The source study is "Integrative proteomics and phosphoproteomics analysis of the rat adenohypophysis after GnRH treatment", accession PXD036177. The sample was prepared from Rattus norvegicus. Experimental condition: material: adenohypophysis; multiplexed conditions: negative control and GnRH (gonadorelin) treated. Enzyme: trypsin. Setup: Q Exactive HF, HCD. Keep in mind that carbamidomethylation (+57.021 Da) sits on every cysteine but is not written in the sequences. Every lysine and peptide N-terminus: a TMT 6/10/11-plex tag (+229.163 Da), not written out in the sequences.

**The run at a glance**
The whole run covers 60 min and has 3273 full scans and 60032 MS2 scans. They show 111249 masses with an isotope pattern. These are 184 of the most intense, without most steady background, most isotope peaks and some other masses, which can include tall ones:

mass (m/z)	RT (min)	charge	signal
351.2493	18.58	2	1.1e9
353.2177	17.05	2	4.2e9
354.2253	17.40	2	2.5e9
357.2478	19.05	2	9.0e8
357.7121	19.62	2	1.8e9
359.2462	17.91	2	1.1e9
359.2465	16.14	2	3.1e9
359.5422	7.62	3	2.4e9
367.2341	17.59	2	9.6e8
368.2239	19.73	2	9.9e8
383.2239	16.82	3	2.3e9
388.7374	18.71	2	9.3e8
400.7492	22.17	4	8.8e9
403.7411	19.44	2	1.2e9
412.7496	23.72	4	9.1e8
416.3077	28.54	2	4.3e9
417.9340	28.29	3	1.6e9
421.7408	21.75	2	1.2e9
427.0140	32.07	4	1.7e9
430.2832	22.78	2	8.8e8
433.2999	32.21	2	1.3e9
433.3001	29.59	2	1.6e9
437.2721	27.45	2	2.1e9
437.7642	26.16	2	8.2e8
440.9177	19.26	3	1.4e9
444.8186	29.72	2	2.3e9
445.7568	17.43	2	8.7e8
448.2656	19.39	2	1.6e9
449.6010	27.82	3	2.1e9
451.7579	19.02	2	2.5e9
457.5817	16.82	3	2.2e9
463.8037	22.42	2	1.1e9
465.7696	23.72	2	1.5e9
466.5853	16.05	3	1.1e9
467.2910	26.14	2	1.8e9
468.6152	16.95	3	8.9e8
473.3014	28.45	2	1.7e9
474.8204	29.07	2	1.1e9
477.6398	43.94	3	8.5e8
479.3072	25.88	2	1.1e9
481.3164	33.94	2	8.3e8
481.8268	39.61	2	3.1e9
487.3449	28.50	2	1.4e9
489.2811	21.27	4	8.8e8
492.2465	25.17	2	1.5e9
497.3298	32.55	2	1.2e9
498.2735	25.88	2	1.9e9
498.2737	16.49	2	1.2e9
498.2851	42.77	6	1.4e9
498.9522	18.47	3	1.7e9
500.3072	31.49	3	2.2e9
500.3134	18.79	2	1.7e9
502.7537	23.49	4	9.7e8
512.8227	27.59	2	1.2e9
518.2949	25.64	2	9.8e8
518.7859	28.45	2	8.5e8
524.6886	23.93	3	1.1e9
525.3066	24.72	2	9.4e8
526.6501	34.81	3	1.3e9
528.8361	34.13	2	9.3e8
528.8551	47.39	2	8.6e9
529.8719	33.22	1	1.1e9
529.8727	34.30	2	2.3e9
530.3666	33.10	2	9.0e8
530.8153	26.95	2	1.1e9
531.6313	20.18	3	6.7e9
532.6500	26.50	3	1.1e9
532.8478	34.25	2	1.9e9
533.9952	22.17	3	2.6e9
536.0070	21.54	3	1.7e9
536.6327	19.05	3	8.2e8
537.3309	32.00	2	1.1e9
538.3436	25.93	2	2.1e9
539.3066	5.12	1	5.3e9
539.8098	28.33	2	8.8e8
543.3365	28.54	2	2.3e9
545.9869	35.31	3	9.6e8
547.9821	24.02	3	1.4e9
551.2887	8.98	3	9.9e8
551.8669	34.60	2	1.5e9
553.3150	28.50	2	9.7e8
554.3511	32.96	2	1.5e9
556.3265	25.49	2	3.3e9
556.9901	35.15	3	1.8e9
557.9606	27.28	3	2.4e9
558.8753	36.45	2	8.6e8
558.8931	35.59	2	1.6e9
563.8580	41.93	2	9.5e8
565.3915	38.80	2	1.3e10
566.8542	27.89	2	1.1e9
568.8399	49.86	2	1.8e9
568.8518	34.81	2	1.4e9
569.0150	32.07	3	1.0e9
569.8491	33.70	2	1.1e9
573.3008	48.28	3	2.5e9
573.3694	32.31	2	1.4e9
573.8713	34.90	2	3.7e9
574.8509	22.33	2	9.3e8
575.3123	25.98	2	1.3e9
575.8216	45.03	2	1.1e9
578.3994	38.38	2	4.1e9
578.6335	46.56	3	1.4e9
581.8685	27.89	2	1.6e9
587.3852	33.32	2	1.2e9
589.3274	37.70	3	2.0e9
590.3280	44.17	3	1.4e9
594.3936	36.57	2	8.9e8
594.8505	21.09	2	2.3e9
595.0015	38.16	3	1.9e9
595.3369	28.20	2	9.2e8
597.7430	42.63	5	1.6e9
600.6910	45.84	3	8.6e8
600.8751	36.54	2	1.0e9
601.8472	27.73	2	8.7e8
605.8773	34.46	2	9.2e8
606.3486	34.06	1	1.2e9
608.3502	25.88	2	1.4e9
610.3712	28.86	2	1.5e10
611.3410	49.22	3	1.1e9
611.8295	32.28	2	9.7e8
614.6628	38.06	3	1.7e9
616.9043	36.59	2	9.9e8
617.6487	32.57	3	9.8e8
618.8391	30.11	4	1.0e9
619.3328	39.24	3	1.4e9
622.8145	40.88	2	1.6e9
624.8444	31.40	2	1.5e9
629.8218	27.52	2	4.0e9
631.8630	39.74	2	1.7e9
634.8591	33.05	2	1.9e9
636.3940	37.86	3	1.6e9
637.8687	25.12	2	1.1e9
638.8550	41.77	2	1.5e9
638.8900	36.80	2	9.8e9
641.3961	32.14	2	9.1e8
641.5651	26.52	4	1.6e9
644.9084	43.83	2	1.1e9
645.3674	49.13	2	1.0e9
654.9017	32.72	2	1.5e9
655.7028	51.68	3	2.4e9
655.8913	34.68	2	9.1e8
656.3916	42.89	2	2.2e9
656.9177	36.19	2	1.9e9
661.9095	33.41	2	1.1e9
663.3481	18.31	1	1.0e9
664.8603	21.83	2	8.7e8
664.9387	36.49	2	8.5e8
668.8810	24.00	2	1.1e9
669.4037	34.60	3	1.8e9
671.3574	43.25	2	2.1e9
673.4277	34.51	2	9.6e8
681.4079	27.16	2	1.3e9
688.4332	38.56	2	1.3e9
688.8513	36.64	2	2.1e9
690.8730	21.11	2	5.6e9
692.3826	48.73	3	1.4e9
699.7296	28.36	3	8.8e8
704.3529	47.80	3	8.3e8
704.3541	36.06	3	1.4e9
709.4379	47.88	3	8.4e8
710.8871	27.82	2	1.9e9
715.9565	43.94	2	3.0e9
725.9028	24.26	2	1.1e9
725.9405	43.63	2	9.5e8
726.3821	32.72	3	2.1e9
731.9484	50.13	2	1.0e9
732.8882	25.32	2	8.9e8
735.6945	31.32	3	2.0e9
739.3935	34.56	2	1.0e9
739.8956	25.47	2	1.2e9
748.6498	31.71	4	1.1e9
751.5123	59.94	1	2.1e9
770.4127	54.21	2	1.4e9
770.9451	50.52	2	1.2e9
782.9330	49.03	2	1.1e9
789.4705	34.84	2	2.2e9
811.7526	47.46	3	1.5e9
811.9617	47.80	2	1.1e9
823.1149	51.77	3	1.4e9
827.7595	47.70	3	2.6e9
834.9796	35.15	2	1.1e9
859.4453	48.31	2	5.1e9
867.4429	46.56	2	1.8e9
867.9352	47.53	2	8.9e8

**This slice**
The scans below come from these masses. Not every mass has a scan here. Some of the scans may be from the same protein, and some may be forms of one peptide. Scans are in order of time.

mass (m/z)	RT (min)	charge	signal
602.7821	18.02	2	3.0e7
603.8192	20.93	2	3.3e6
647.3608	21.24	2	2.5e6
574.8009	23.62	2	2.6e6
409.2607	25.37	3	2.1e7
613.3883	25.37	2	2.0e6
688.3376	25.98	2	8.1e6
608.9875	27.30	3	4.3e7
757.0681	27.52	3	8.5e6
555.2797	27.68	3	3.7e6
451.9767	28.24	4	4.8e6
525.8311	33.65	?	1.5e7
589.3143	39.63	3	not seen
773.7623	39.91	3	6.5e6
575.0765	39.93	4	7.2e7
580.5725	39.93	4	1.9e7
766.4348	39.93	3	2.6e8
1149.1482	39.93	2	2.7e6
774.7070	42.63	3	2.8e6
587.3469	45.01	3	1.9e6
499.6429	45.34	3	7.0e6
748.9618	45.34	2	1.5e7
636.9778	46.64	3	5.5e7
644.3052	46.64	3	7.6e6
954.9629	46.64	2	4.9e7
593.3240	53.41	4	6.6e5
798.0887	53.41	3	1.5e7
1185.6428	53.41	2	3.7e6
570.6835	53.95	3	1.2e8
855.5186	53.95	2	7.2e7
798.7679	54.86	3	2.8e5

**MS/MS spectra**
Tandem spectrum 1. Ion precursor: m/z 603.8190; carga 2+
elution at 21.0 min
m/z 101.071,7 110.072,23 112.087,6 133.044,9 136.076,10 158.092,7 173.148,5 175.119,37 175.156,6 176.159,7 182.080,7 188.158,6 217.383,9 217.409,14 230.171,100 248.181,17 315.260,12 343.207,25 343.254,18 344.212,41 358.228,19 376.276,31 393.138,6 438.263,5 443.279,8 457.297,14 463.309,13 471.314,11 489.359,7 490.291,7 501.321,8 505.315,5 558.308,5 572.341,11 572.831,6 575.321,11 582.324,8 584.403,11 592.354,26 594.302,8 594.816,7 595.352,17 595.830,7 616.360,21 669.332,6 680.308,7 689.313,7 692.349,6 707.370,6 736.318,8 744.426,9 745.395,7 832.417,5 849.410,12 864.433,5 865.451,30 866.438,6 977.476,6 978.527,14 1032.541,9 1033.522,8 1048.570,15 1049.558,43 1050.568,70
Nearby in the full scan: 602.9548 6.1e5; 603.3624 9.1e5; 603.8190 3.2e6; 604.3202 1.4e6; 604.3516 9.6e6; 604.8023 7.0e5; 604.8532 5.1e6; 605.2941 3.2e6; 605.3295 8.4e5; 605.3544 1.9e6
Peptide call: QILCCQR
Probability: 90%
Also possible: none found
Source protein: Lysophosphatidic acid receptor 1 (Lpar1, P61794)
Assigned peaks: 101.071 immonium Q, 112.087 immonium R-NH3, 133.044 immonium C(cam), 158.092 y1-NH3, 175.119 y1, 230.171 intact tag, 358.228 b1, 471.314 b2, 584.403 b3, 594.816 precursor-H2O²⁺, 736.318 y5, 744.426 b4, 849.410 y6

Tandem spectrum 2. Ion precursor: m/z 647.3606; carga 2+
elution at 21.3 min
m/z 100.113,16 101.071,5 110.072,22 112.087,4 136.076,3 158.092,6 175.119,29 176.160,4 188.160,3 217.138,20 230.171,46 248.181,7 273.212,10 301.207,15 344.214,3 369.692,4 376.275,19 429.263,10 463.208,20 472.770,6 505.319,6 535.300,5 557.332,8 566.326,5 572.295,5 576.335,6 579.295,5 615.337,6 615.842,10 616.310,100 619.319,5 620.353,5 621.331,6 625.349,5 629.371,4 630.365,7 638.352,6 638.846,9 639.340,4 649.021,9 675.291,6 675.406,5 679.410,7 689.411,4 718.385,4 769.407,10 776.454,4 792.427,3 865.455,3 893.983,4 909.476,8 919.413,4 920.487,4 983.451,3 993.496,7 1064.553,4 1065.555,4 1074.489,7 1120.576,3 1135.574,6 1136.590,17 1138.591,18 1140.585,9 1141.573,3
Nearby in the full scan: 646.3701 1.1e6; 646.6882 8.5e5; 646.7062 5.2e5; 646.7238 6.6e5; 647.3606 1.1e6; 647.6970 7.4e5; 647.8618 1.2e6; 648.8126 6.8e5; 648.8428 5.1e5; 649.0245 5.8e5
Peptide call: AQFVTGSQAR
Probability: 99%
Also possible: none found
Source protein: ATP synthase peripheral stalk subunit d, mitochondrial (Atp5pd, P31399)
Assigned peaks: 101.071 immonium Q, 112.087 immonium R-NH3, 158.092 y1-NH3, 175.119 y1, 230.171 intact tag, 273.212 a1, 301.207 b1, 429.263 b2, 576.335 b3, 619.319 y6, 638.352 precursor-H2O²⁺, 638.846 precursor-NH3²⁺, 675.406 b4, 718.385 y7, 776.454 b5, 865.455 y8, 993.496 y9

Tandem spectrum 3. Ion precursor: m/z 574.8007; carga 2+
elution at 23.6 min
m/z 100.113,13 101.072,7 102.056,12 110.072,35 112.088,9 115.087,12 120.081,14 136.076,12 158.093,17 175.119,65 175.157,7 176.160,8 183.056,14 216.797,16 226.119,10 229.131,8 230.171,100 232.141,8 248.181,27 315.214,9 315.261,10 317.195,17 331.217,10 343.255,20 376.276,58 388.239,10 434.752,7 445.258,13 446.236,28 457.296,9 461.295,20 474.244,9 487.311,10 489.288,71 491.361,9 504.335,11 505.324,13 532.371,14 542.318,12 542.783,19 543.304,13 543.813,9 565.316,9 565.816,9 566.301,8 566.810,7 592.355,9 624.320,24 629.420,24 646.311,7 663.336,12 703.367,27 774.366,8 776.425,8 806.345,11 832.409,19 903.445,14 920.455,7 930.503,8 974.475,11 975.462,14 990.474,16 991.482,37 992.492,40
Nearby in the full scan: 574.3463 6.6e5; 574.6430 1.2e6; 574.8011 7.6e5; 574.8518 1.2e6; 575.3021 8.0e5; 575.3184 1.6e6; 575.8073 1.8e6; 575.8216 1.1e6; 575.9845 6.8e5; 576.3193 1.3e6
Peptide call: LNMDEAAR
Probability: 99%
Also possible: none found
Source protein: Retinoblastoma-like protein 2 (Rbl2, O55081)
Assigned peaks: 102.056 immonium E, 112.088 immonium R-NH3, 158.093 y1-NH3, 175.119 y1, 229.131 y2-NH3, 230.171 intact tag, 315.261 a1, 317.195 y3, 343.255 b1, 446.236 y4, 457.296 b2, 703.367 b4, 806.345 y7, 832.409 b5, 903.445 b6, 974.475 b7

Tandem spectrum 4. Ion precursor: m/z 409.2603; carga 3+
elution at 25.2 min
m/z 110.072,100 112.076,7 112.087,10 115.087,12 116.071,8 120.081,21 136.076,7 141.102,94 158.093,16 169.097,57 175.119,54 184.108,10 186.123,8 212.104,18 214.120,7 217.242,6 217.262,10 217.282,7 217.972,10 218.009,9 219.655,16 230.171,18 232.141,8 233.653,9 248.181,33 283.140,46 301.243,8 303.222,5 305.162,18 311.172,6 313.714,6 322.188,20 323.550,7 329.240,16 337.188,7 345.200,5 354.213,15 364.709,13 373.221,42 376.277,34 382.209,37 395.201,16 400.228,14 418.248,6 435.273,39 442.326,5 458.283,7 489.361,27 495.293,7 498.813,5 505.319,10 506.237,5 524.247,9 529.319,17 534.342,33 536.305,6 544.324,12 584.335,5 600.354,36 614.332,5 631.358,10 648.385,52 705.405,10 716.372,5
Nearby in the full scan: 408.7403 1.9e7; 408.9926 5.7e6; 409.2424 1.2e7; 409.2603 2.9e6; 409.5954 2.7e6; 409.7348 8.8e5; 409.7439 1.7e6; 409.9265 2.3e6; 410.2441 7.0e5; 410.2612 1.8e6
Peptide call: DIAAHIK
Probability: 95%
Also possible: none found
Source protein: Dynein light chain 1, cytoplasmic (Dynll1, P63170)
Assigned peaks: 110.072 immonium H, 230.171 intact tag, 313.714 y3²⁺, 345.200 b1, 376.277 y1, 458.283 b2, 489.361 y2, 529.319 b3, 600.354 b4

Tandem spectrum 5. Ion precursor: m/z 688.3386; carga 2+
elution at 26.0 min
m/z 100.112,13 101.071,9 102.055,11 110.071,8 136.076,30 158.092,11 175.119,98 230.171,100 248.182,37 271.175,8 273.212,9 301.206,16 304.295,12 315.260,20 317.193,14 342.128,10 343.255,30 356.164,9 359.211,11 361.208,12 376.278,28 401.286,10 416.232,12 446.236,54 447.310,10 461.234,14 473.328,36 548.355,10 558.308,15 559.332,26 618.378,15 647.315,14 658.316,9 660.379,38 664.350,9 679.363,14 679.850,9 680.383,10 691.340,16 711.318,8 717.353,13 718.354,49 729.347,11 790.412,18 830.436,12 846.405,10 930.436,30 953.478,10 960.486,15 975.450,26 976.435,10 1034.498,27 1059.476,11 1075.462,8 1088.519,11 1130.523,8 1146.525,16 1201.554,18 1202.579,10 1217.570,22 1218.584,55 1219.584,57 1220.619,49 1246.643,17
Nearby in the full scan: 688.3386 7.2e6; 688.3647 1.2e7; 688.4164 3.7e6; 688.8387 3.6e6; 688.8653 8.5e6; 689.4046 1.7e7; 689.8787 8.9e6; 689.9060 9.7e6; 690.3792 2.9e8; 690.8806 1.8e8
Peptide call: ACWAPDEAAR
Probability: 99%
Also possible: none found
Source protein: F-box and WD-40 domain protein 17 (Fbxw17, D3Z9G1)
Assigned peaks: 102.055 immonium E, 158.092 y1-NH3, 175.119 y1, 230.171 intact tag, 273.212 a1, 301.206 b1, 317.193 y3, 342.128 internal PDE, 446.236 y4, 461.234 b2, 647.315 b3, 658.316 y6, 718.354 b4, 729.347 y7, 930.436 b6, 1059.476 b7, 1075.462 y9, 1130.523 b8, 1201.554 b9

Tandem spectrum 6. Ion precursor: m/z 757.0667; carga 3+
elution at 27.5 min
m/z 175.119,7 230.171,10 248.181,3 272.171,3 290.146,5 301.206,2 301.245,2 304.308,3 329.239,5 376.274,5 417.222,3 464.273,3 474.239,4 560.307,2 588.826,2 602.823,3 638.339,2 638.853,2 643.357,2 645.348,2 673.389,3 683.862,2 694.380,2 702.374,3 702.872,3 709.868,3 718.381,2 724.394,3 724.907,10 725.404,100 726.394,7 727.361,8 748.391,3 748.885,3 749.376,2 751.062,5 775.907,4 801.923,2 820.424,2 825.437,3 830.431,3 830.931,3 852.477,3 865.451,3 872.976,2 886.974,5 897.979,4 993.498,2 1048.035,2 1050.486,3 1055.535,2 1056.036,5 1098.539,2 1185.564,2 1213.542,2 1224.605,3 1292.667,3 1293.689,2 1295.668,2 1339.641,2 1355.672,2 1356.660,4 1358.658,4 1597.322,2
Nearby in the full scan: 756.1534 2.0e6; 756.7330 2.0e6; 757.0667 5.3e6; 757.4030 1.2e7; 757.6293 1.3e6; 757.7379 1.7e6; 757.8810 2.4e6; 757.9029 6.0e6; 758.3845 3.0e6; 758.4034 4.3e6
Peptide call: EDVKNCAQFVTGSQAR picked at isotope +1
Probability: 80%
Also possible: none found
Source protein: ATP synthase peripheral stalk subunit d, mitochondrial (Atp5pd, P31399), if the peptide is right
Assigned peaks: 175.119 y1, 230.171 intact tag, 474.239 b2, 602.823 b6²⁺, 638.339 b7²⁺, 702.374 b8²⁺, 702.872 b8²⁺+i, 718.381 y7, 751.062 precursor-NH3³⁺, 775.907 b9²⁺, 825.437 b10²⁺, 865.451 y8, 897.979 y14²⁺, 993.498 y9

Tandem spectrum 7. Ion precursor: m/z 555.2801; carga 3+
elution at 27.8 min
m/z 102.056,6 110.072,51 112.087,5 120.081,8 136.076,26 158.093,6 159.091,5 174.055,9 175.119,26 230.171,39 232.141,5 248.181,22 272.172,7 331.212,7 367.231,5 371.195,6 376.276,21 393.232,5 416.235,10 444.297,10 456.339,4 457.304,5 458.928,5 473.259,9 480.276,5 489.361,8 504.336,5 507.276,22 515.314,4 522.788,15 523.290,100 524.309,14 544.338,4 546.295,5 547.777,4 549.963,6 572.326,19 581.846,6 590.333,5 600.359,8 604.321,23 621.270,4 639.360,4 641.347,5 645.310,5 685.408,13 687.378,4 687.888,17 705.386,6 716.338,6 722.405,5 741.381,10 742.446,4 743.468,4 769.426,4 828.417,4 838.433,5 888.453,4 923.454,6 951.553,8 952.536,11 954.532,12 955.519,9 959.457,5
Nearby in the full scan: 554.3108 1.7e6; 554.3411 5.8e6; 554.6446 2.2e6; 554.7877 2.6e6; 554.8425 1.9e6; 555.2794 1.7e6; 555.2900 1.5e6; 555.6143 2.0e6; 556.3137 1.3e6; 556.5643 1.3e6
Peptide call: YNPTW(diox)HCIVGR
Probability: 90%
Also possible: none found
Source protein: Dynein light chain 1, cytoplasmic (Dynll1, P63170) (or a close relative)
Assigned peaks: 110.072 immonium H, 112.087 immonium R-NH3, 136.076 immonium Y, 158.093 y1-NH3, 159.091 immonium W, 175.119 y1, 230.171 intact tag, 232.141 y2, 331.212 y3, 371.195 y6²⁺, 393.232 b1, 444.297 y4, 507.276 b2, 604.321 b3, 687.378 b4-H2O, 705.386 b4, 741.381 y6, 923.454 b5, 959.457 y7

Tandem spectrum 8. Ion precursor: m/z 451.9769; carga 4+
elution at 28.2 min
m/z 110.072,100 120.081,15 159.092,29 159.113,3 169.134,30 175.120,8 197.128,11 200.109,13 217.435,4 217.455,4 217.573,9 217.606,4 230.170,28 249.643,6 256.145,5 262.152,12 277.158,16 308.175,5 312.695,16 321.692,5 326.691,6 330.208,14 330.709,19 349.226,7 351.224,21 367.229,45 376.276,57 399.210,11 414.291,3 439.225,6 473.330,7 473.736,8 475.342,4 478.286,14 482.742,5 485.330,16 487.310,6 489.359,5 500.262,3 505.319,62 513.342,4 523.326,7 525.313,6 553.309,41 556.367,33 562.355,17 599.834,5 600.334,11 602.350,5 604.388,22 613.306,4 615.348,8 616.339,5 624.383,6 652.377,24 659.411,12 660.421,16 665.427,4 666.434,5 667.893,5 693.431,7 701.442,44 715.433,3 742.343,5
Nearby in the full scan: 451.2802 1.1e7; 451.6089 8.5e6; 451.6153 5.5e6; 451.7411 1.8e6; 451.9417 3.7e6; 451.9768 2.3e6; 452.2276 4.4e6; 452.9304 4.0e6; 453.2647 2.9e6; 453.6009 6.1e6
Peptide call: TFHFDSVEDVHSR
Probability: 99%
Also possible: none found
Source protein: Leukocyte elastase inhibitor A (Serpinb1a, Q4G075)
Assigned peaks: 110.072 immonium H, 120.081 immonium F, 175.120 y1, 200.109 y3²⁺, 230.170 intact tag, 249.643 y4²⁺, 262.152 y2, 308.175 b3²⁺, 399.210 y3, 439.225 b5²⁺, 473.736 b6-H2O²⁺, 478.286 b2, 482.742 b6²⁺, 613.306 y5, 615.348 b3, 742.343 y6

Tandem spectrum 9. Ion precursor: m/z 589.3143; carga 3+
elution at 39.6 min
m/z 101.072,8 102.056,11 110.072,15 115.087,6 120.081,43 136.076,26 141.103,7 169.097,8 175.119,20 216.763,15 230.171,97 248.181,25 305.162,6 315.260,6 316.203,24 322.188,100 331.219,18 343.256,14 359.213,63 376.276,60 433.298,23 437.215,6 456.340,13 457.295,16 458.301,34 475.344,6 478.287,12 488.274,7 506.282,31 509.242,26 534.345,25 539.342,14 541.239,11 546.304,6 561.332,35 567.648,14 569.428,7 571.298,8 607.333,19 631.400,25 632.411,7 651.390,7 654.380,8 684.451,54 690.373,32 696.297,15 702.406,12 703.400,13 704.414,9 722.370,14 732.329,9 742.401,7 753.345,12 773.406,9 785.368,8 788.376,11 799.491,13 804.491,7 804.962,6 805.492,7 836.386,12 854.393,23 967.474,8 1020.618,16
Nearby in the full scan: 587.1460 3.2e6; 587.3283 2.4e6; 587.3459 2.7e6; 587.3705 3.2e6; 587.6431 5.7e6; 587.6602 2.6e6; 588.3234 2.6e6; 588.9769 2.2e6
Peptide call: LLLDERPM(ox)DDFR picked at isotope +1
Probability: 85%
Also possible: LLLDERP(ox)MDDFR picked at isotope +1 10%
These differ only in where the modification sits.
Source protein: PNMA family member 8B (Pnma8b, D3ZQN3)
Assigned peaks (best match): 102.056 immonium E, 120.081 immonium F, 175.119 y1, 230.171 intact tag, 305.162 y2-NH3, 315.260 a1, 322.188 y2, 343.256 b1, 437.215 y3, 456.340 b2, 509.242 y8-CH4SO²⁺, 541.239 y8²⁺, 567.648 precursor-CH4SO³⁺, 569.428 b3, 684.451 b4, 722.370 b10²⁺, 732.329 y6-CH4SO

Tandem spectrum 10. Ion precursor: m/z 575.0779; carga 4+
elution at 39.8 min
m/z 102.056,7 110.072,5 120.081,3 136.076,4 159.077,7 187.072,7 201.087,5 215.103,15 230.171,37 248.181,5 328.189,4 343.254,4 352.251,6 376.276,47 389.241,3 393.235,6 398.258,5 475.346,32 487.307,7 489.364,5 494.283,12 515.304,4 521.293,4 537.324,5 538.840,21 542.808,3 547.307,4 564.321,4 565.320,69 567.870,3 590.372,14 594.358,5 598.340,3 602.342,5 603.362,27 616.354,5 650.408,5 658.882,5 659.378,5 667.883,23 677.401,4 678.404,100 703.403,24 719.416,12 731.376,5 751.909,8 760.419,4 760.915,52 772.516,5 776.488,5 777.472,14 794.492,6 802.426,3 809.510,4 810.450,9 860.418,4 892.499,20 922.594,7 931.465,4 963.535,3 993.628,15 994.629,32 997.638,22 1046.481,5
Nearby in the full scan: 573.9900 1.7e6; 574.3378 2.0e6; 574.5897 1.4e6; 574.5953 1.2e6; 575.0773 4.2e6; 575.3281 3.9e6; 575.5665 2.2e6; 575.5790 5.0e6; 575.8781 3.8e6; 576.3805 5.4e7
Peptide call: YTALVDAEEKEDVK
Probability: 99%
Also possible: none found
Source protein: ATP synthase peripheral stalk subunit d, mitochondrial (Atp5pd, P31399)
Assigned peaks: 102.056 immonium E, 136.076 immonium Y, 159.077 internal DA-CO, 187.072 internal DA, 201.087 internal AE, 215.103 internal VD, 230.171 intact tag, 328.189 internal LVD, 376.276 y1, 393.235 b1, 475.346 y2, 487.307 internal EK, 494.283 b2, 537.324 a3, 538.840 y5²⁺, 547.307 b3-H2O, 565.320 b3, 590.372 y3, 594.358 y6-H2O²⁺, 598.340 internal EEK-H2O, 603.362 y6²⁺, 616.354 internal EEK, 650.408 a4, 658.882 y7-H2O²⁺, 659.378 y7-H2O²⁺+i, 667.883 y7²⁺, 678.404 b4, 703.403 y8²⁺, 719.416 y4, 731.376 internal EKED, 751.909 y9-H2O²⁺, 760.915 y9²⁺, 777.472 b5, 810.450 y10²⁺, 892.499 b6, 963.535 b7

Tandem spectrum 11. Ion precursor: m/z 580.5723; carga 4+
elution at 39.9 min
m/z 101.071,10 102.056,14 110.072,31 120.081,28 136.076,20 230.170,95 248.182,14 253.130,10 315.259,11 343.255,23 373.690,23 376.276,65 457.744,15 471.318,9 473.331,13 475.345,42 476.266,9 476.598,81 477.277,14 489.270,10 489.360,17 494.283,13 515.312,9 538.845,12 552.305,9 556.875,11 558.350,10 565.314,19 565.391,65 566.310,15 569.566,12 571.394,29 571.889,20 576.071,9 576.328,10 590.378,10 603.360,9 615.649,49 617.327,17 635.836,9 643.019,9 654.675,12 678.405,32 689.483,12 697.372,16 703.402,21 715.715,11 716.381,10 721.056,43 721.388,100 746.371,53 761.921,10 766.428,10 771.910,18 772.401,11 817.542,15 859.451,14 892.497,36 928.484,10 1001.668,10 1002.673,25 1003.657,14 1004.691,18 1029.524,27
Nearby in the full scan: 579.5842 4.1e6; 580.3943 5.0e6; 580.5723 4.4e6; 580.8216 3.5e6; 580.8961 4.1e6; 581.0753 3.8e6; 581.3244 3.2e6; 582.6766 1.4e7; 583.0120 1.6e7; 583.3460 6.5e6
Against scan 10, this peptide measures about 21.98 Da heavier. Shared peaks include that scan's b3, b4, b6, y1, y2, y3, y5²⁺ and y6²⁺. Moved by the same mass, divided by the ion's charge: scan 10's y9²⁺ to 771.910.
Peptide call: YTALVDAEEKEDVK with a sodium ion in place of a proton (+21.982 Da) (unlocalised)
Probability: 90%
Also possible: none found
Source protein: ATP synthase peripheral stalk subunit d, mitochondrial (Atp5pd, P31399)
Assigned peaks: 102.056 immonium E, 136.076 immonium Y, 230.170 intact tag, 376.276 y1, 475.345 y2, 476.266 b2-H2O, 476.598 y8³⁺, 494.283 b2, 538.845 y5²⁺, 565.314 b3, 576.071 precursor-H2O⁴⁺, 590.378 y3, 603.360 y6²⁺, 643.019 y13³⁺, 678.405 b4, 771.910 y9²⁺, 892.497 b6

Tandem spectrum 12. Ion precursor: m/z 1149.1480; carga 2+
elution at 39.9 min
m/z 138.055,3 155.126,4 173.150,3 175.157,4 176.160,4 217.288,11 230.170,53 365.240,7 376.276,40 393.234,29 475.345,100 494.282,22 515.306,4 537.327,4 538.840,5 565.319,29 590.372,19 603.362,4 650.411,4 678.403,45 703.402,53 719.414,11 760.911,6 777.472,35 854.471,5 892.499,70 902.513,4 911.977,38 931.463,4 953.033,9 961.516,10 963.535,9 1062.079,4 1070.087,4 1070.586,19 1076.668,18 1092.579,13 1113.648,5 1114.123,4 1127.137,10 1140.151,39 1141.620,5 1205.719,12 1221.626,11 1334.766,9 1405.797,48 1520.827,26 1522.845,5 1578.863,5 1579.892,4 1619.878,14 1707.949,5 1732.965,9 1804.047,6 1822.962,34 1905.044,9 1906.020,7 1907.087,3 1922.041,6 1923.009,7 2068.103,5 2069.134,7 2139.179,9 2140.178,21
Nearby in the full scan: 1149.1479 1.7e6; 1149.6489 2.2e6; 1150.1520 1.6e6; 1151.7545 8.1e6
The same neutral mass as scan 10, at another charge and at about the same time. The peaks in common include scan 10's b6, b7, y1, y2, y3, y4, y8²⁺ and y9²⁺.
Peptide call: YTALVDAEEKEDVK
Probability: 99%
Also possible: none found
Source protein: ATP synthase peripheral stalk subunit d, mitochondrial (Atp5pd, P31399)
Assigned peaks: 230.170 intact tag, 365.240 a1, 376.276 y1, 393.234 b1, 475.345 y2, 494.282 b2, 537.327 a3, 565.319 b3, 590.372 y3, 650.411 a4, 678.403 b4, 703.402 y8²⁺, 719.414 y4, 760.911 y9²⁺, 777.472 b5, 854.471 b11²⁺, 892.499 b6, 902.513 y12²⁺, 911.977 b12²⁺, 953.033 y13²⁺, 961.516 b13²⁺, 963.535 b7, 1076.668 y5, 1092.579 b8, 1140.151 precursor-H2O²⁺, 1205.719 y6, 1221.626 b9, 1334.766 y7, 1405.797 y8, 1520.827 y9, 1578.863 b10, 1619.878 y10, 1732.965 y11, 1822.962 b12, 1905.044 y13, 1922.041 b13

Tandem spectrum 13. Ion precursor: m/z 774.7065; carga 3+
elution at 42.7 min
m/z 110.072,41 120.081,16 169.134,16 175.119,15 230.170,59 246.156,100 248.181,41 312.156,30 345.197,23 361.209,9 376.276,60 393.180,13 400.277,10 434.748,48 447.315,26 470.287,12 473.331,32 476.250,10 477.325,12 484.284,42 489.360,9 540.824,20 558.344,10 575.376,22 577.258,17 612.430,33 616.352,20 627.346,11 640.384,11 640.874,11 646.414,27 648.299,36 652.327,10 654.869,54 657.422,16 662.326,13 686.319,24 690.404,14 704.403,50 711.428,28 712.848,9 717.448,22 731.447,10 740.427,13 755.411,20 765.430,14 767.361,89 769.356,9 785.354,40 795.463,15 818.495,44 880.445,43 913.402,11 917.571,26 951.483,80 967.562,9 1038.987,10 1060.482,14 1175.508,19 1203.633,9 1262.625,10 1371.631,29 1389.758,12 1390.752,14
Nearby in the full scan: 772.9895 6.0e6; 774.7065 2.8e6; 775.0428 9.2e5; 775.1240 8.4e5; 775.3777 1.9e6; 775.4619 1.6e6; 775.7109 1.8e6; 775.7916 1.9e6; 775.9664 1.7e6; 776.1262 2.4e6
Peptide call: MYGADLAPVDFQHASEDAR
Probability: 99%
Also possible: none found
Source protein: Leukocyte elastase inhibitor A (Serpinb1a, Q4G075)
Assigned peaks: 110.072 immonium H, 120.081 immonium F, 175.119 y1, 230.170 intact tag, 246.156 y2, 312.156 internal PVD, 361.209 b1, 393.180 y7²⁺, 577.258 y5, 648.299 y6, 652.327 b4, 686.319 y12²⁺, 767.361 b5, 785.354 y7, 880.445 b6, 951.483 b7, 1038.987 b17²⁺, 1060.482 y9, 1175.508 y10, 1262.625 b10, 1371.631 y12

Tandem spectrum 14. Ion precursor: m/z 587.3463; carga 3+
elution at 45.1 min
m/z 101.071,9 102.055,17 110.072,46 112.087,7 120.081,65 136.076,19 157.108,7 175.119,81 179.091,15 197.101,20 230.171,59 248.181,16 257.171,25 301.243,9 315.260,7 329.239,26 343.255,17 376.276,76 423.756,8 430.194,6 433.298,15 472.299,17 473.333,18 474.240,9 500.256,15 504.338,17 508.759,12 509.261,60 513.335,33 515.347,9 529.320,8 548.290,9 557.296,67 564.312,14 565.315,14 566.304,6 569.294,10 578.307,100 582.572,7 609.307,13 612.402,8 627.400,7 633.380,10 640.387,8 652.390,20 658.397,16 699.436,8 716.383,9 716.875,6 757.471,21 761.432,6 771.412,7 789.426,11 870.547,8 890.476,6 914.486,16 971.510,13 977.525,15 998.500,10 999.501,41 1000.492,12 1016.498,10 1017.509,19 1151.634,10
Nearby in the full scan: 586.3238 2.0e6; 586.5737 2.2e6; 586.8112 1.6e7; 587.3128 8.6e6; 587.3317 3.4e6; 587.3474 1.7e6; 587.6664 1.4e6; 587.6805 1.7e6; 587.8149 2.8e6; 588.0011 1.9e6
Peptide call: VLESVIEQEQK
Probability: 99%
Also possible: none found
Source protein: Retinoblastoma-like protein 2 (Rbl2, O55081)
Assigned peaks: 101.071 immonium Q, 102.055 immonium E, 230.171 intact tag, 301.243 a1, 329.239 b1, 376.276 y1, 504.338 y2, 633.380 y3, 640.387 b4-H2O, 658.397 b4, 757.471 b5, 761.432 y4, 870.547 b6, 890.476 y5

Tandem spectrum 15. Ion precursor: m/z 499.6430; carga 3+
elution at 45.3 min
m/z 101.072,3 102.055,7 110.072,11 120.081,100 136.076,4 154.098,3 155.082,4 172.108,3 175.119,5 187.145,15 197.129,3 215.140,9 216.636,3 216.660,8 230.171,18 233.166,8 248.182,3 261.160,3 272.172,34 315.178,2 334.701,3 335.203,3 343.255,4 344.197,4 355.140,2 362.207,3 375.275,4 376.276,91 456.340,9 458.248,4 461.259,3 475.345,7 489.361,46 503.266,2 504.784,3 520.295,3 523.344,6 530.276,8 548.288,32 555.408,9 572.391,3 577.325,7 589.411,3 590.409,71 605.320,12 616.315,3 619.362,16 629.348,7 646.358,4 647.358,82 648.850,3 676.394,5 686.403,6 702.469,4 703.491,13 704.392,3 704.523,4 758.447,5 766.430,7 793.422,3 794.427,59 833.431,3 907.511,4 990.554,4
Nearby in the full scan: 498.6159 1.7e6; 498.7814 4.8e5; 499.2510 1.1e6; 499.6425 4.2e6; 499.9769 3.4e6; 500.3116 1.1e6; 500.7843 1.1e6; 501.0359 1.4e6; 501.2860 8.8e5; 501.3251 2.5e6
Peptide call: SSGSVFITLK
Probability: 99%
Also possible: none found
Source protein: Signal recognition particle 14 kDa protein (Srp14, A0A8I5Y6U5)
Assigned peaks: 120.081 immonium F, 187.145 internal IT-CO, 197.129 internal IT-H2O, 215.140 internal IT, 230.171 intact tag, 233.166 internal FI-CO, 261.160 internal FI, 344.197 internal FIT-H2O, 362.207 internal FIT, 376.276 y1, 461.259 b3, 489.361 y2, 520.295 a4, 530.276 b4-H2O, 548.288 b4, 590.409 y3, 619.362 a5, 629.348 b5-H2O, 647.358 b5, 703.491 y4, 766.430 a6, 794.427 b6, 907.511 b7, 990.554 b8-H2O

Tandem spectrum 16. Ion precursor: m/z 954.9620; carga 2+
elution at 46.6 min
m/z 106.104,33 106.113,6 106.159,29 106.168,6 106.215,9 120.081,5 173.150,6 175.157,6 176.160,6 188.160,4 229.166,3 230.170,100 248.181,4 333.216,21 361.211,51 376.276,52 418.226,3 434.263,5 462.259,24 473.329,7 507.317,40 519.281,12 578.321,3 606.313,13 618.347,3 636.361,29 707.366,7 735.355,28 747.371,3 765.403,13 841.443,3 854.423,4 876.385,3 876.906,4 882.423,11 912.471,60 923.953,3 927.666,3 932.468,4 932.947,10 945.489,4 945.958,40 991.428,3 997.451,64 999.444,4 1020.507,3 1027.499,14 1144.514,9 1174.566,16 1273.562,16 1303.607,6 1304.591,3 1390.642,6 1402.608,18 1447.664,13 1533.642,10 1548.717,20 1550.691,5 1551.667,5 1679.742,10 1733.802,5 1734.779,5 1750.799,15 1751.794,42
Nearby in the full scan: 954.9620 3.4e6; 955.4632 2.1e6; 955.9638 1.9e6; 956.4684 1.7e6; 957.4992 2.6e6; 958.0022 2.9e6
Peptide call: MTGSEFDFEEMK
Probability: 99%
Also possible: none found
Source protein: Rab GDP dissociation inhibitor beta (Gdi2, P50399)
Assigned peaks: 120.081 immonium F, 230.170 intact tag, 333.216 a1, 361.211 b1, 376.276 y1, 434.263 a2, 462.259 b2, 507.317 y2, 519.281 b3, 578.321 a4, 606.313 b4, 618.347 y3-H2O, 636.361 y3, 735.355 b5, 765.403 y4, 854.423 a6, 882.423 b6, 912.471 y5, 945.958 precursor-H2O²⁺, 997.451 b7, 1027.499 y6, 1144.514 b8, 1174.566 y7, 1273.562 b9, 1303.607 y8, 1390.642 y9, 1402.608 b10, 1447.664 y10, 1533.642 b11, 1548.717 y11

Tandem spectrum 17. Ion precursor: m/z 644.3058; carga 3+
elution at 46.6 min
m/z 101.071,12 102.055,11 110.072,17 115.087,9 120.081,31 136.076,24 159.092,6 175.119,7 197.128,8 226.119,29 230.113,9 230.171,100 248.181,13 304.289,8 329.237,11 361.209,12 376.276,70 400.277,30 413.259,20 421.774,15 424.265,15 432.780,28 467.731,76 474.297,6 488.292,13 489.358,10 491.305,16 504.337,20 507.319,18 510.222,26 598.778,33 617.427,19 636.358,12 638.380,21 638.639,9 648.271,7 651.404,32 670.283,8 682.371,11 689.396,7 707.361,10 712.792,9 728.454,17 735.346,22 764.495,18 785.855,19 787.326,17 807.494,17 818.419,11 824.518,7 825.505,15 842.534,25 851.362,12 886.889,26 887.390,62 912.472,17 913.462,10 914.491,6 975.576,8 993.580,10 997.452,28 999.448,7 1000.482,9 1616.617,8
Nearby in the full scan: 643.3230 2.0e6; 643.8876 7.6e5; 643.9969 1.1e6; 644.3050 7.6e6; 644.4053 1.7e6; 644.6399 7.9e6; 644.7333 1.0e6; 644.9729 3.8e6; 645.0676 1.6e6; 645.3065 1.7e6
Compared with scan 16, this peptide measures about 21.99 Da heavier. Recurring here: that scan's b1, b5, b7, y1, y2 and y3.
Peptide call: MTGSEFDFEEMK with a sodium ion in place of a proton (+21.982 Da); the site is not settled
Probability: 90%
Also possible: none found
Source protein: Rab GDP dissociation inhibitor beta (Gdi2, P50399)
Assigned peaks: 102.055 immonium E, 120.081 immonium F, 230.171 intact tag, 361.209 b1, 376.276 y1, 467.731 y5²⁺, 507.319 y2, 598.778 y7²⁺, 636.358 y3, 638.639 precursor-NH3³⁺, 707.361 a5, 735.346 b5, 785.855 y11²⁺, 997.452 b7

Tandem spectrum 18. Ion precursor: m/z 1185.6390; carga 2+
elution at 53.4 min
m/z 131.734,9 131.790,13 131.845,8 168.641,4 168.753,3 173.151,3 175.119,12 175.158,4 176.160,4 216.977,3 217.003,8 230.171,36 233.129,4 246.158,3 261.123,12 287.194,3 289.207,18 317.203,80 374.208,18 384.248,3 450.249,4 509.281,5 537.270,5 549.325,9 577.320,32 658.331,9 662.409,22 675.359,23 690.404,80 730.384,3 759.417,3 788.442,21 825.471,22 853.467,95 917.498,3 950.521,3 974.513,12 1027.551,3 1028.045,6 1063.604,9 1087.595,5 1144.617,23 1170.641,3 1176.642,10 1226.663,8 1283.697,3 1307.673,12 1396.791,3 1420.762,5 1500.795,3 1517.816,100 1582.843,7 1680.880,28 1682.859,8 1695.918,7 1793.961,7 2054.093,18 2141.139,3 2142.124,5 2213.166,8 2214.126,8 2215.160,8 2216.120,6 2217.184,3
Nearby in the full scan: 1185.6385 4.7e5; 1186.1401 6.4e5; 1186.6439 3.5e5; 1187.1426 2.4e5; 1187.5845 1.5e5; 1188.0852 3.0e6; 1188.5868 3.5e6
Peptide call: SPYLYPLYGLGELPQGFAR
Probability: 99%
Also possible: none found
Source protein: Rab GDP dissociation inhibitor beta (Gdi2, P50399) (or a close relative)
Assigned peaks: 175.119 y1, 230.171 intact tag, 233.129 internal PY-CO, 246.158 y2, 261.123 internal PY, 289.207 a1, 317.203 b1, 374.208 internal PYL, 450.249 y4, 537.270 internal PYLY, 549.325 a3, 577.320 b3, 658.331 y6-NH3, 662.409 a4, 675.359 y6, 690.404 b4, 759.417 y14²⁺, 788.442 y7, 825.471 a5, 853.467 b5, 917.498 y8, 950.521 b6, 974.513 y9, 1027.551 y18²⁺, 1028.045 y18²⁺+i, 1063.604 b7, 1087.595 y10, 1144.617 y11, 1176.642 precursor-H2O²⁺, 1226.663 b8, 1283.697 b9, 1307.673 y12, 1396.791 b10, 1420.762 y13, 1500.795 y14-NH3, 1517.816 y14, 1582.843 b12, 1680.880 y15, 1695.918 b13, 1793.961 y16, 2054.093 y18

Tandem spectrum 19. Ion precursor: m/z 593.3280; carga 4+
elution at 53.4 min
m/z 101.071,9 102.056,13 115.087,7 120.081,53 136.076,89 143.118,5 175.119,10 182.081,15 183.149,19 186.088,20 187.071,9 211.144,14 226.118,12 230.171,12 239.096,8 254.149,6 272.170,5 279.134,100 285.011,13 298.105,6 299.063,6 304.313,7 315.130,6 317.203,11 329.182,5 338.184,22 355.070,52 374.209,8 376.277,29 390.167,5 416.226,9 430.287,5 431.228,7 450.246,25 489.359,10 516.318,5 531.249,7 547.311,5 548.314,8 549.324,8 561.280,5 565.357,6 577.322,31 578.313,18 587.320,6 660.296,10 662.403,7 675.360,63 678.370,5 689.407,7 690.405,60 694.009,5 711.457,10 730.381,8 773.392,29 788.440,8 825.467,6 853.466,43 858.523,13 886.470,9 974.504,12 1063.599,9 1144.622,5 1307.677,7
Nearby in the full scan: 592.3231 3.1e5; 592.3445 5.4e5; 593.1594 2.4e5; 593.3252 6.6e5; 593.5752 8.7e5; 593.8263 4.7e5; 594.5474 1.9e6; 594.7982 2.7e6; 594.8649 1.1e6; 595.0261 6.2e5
The same neutral mass as scan 18, in a different charge state and at about the same time. Recurring here: scan 18's b7, y1, y4, y6, y7, y9, y11 and y12.
Peptide call: SPYLYPLYGLGELPQGFAR
Probability: 90%
Also possible: none found
Source protein: Rab GDP dissociation inhibitor beta (Gdi2, P50399) (or a close relative)
Assigned peaks: 101.071 immonium Q, 102.056 immonium E, 120.081 immonium F, 136.076 immonium Y, 175.119 y1, 183.149 internal PL-CO, 186.088 internal QG, 187.071 internal GE, 211.144 internal PL, 226.118 internal PQ, 230.171 intact tag, 317.203 b1, 338.184 y6²⁺, 374.209 internal PYL, 431.228 internal PLYG, 450.246 y4, 549.324 a3, 561.280 y5-NH3, 577.322 b3, 578.313 y5, 675.360 y6, 690.405 b4, 788.440 y7, 853.466 b5, 974.504 y9, 1063.599 b7, 1144.622 y11, 1307.677 y12

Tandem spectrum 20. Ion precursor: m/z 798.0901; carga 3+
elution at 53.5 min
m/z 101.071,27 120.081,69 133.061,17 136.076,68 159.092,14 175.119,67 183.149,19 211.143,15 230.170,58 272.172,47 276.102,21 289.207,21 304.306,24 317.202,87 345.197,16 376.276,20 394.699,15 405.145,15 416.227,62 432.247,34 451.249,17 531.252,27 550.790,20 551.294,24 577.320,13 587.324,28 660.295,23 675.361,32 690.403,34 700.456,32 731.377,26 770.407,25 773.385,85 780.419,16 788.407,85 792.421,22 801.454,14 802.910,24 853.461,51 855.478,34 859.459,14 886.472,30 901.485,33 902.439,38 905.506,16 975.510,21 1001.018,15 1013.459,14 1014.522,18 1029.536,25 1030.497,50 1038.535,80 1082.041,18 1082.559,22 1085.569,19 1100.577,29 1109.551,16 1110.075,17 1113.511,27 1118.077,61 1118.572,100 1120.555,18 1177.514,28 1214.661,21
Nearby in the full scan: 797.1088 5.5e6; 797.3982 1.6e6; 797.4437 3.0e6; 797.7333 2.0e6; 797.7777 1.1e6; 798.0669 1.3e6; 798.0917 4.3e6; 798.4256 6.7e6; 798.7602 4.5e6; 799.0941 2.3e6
Peptide call: SPYLYPLYGLGELPQGFAR plus a sodium ion in place of a proton (+21.982 Da), site not determined
Probability: 40%
Also possible: none found
Source protein: Rab GDP dissociation inhibitor beta (Gdi2, P50399) (or a close relative), if the peptide is right
Assigned peaks: 101.071 immonium Q, 120.081 immonium F, 136.076 immonium Y, 175.119 y1, 230.170 intact tag, 289.207 a1, 317.202 b1, 577.320 b3, 675.361 y6, 690.403 b4, 770.407 y14²⁺, 792.421 precursor-NH3³⁺, 853.461 b5, 1029.536 y18-H2O²⁺, 1038.535 y18²⁺

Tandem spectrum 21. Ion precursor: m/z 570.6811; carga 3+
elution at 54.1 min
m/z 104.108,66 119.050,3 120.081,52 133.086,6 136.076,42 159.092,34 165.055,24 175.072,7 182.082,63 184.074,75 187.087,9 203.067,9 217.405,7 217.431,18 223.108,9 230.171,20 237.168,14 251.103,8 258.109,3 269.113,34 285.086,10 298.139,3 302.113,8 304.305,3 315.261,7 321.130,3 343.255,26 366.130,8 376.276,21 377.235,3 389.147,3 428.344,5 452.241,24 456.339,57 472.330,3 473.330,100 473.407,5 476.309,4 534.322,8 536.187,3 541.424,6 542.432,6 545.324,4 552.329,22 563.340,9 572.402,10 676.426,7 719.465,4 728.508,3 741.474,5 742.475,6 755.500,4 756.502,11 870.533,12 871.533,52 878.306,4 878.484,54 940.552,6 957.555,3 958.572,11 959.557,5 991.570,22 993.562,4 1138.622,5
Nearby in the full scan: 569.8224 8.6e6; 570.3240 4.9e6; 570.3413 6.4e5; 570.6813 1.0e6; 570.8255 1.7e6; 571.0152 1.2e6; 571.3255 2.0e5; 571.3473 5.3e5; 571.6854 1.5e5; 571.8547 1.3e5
Peptide call: FVSISDLFVPK
Probability: 99%
Also possible: none found
Source protein: Rab GDP dissociation inhibitor beta (Gdi2, P50399)
Assigned peaks: 120.081 immonium F, 230.171 intact tag, 237.168 y2²⁺, 376.276 y1, 377.235 b1, 473.330 y2, 476.309 b2, 545.324 b3-H2O, 563.340 b3, 572.402 y3, 676.426 b4, 719.465 y4, 878.484 b6, 991.570 b7, 1138.622 b8

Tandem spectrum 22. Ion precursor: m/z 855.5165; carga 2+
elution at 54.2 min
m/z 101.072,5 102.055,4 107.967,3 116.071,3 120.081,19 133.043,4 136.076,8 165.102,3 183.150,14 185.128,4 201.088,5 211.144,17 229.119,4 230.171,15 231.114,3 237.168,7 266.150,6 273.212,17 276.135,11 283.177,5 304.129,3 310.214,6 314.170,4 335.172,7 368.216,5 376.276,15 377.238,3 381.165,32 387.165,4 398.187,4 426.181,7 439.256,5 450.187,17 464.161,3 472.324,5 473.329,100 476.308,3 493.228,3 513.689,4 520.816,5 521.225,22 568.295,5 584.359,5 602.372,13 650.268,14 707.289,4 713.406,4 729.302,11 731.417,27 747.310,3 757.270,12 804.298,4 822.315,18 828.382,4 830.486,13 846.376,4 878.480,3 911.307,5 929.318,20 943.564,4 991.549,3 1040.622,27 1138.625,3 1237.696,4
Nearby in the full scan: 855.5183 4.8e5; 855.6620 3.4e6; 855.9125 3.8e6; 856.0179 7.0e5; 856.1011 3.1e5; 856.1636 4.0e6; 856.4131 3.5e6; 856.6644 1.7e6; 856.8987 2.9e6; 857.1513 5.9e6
The same neutral mass as scan 21, in a different charge state and at about the same time. Recurring here: scan 21's b1, b2, b6, b7, b8, y1 and y2.
Peptide call: FVSISDLFVPK
Probability: 99%
Also possible: none found
Source protein: Rab GDP dissociation inhibitor beta (Gdi2, P50399)
Assigned peaks: 120.081 immonium F, 230.171 intact tag, 376.276 y1, 377.238 b1, 473.329 y2, 476.308 b2, 878.480 b6, 991.549 b7, 1138.625 b8, 1237.696 b9

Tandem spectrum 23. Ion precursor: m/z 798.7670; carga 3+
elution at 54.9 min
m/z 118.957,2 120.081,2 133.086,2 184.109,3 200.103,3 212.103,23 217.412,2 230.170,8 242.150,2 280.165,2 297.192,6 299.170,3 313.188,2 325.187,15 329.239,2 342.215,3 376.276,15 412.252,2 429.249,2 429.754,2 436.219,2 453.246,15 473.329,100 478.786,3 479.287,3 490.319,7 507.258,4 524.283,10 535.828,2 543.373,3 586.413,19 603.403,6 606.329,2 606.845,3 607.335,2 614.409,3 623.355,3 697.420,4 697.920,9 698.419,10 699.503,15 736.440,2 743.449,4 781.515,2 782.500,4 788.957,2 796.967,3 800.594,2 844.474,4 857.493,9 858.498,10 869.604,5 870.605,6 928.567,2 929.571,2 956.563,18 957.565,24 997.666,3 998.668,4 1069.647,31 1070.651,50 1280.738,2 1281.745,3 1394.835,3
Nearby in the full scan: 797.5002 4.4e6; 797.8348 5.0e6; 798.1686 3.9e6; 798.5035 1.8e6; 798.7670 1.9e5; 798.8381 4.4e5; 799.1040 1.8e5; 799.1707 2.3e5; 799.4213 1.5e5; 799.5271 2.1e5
Peptide call: no confident match

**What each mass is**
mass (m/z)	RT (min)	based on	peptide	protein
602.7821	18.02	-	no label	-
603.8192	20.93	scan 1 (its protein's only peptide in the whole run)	QILCCQR	Lpar1 (rests on one peptide)
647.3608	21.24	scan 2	AQFVTGSQAR	Atp5pd
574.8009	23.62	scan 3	LNMDEAAR	Rbl2
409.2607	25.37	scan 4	DIAAHIK	Dynll1
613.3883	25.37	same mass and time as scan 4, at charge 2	DIAAHIK	Dynll1
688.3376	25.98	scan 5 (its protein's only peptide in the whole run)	ACWAPDEAAR	Fbxw17 (rests on one peptide)
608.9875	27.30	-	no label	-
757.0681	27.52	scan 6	EDVKNCAQFVTGSQAR picked at isotope +1 (uncertain)	Atp5pd, if the peptide is right
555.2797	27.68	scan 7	YNPTW(diox)HCIVGR	Dynll1 (or a close relative)
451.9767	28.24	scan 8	TFHFDSVEDVHSR	Serpinb1a
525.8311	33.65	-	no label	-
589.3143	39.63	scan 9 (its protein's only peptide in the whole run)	LLLDERPM(ox)DDFR picked at isotope +1 (site uncertain)	Pnma8b (rests on one peptide)
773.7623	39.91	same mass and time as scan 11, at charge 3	YTALVDAEEKEDVK, carrying a sodium ion in place of a proton (+21.982 Da) at an undetermined site	Atp5pd
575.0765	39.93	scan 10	YTALVDAEEKEDVK	Atp5pd
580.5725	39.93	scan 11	YTALVDAEEKEDVK and a sodium ion in place of a proton (+21.982 Da), position not fixed by the fragments	Atp5pd
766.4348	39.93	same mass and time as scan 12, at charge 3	YTALVDAEEKEDVK	Atp5pd
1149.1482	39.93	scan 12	YTALVDAEEKEDVK	Atp5pd
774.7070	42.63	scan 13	MYGADLAPVDFQHASEDAR	Serpinb1a
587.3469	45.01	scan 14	VLESVIEQEQK	Rbl2
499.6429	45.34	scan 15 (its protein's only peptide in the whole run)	SSGSVFITLK	Srp14 (rests on one peptide)
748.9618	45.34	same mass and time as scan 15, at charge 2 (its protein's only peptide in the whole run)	SSGSVFITLK	Srp14 (rests on one peptide)
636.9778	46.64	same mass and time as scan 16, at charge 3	MTGSEFDFEEMK	Gdi2
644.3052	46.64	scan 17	MTGSEFDFEEMK and a sodium ion in place of a proton (+21.982 Da), position not fixed by the fragments	Gdi2
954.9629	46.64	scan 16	MTGSEFDFEEMK	Gdi2
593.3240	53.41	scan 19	SPYLYPLYGLGELPQGFAR	Gdi2 (or a close relative)
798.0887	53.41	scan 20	SPYLYPLYGLGELPQGFAR, carrying a sodium ion in place of a proton (+21.982 Da) at an undetermined site (only a guess)	Gdi2 (or a close relative), if the peptide is right
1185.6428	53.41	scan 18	SPYLYPLYGLGELPQGFAR	Gdi2 (or a close relative)
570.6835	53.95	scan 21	FVSISDLFVPK	Gdi2
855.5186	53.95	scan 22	FVSISDLFVPK	Gdi2
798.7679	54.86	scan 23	no label	-

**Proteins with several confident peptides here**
- Scans 2, 10, 11 and 12: 2 peptides of ATP synthase peripheral stalk subunit d, mitochondrial (Atp5pd, P31399). These scans cover residues 86-99 and 102-111 of its 161 residues. Scan 6 may belong here too.
- Scans 3 and 14: 2 peptides of Retinoblastoma-like protein 2 (Rbl2, O55081). These scans cover residues 53-60 and 499-509 of its 1135 residues.
- Scans 4 and 7: 2 peptides of Dynein light chain 1, cytoplasmic (Dynll1, P63170). These scans cover residues 37-43 and 50-60 of its 89 residues. 1 of the peptides could also come from a close relative.
- Scans 8 and 13: 2 peptides of Leukocyte elastase inhibitor A (Serpinb1a, Q4G075). These scans cover residues 57-69 and 111-129 of its 379 residues.
- Scans 16, 17, 18, 19, 21 and 22: 3 peptides of Rab GDP dissociation inhibitor beta (Gdi2, P50399). These scans cover residues 222-240, 380-390 and 424-435 of its 445 residues. 1 of the peptides could also come from a close relative. Scan 20 may belong here too.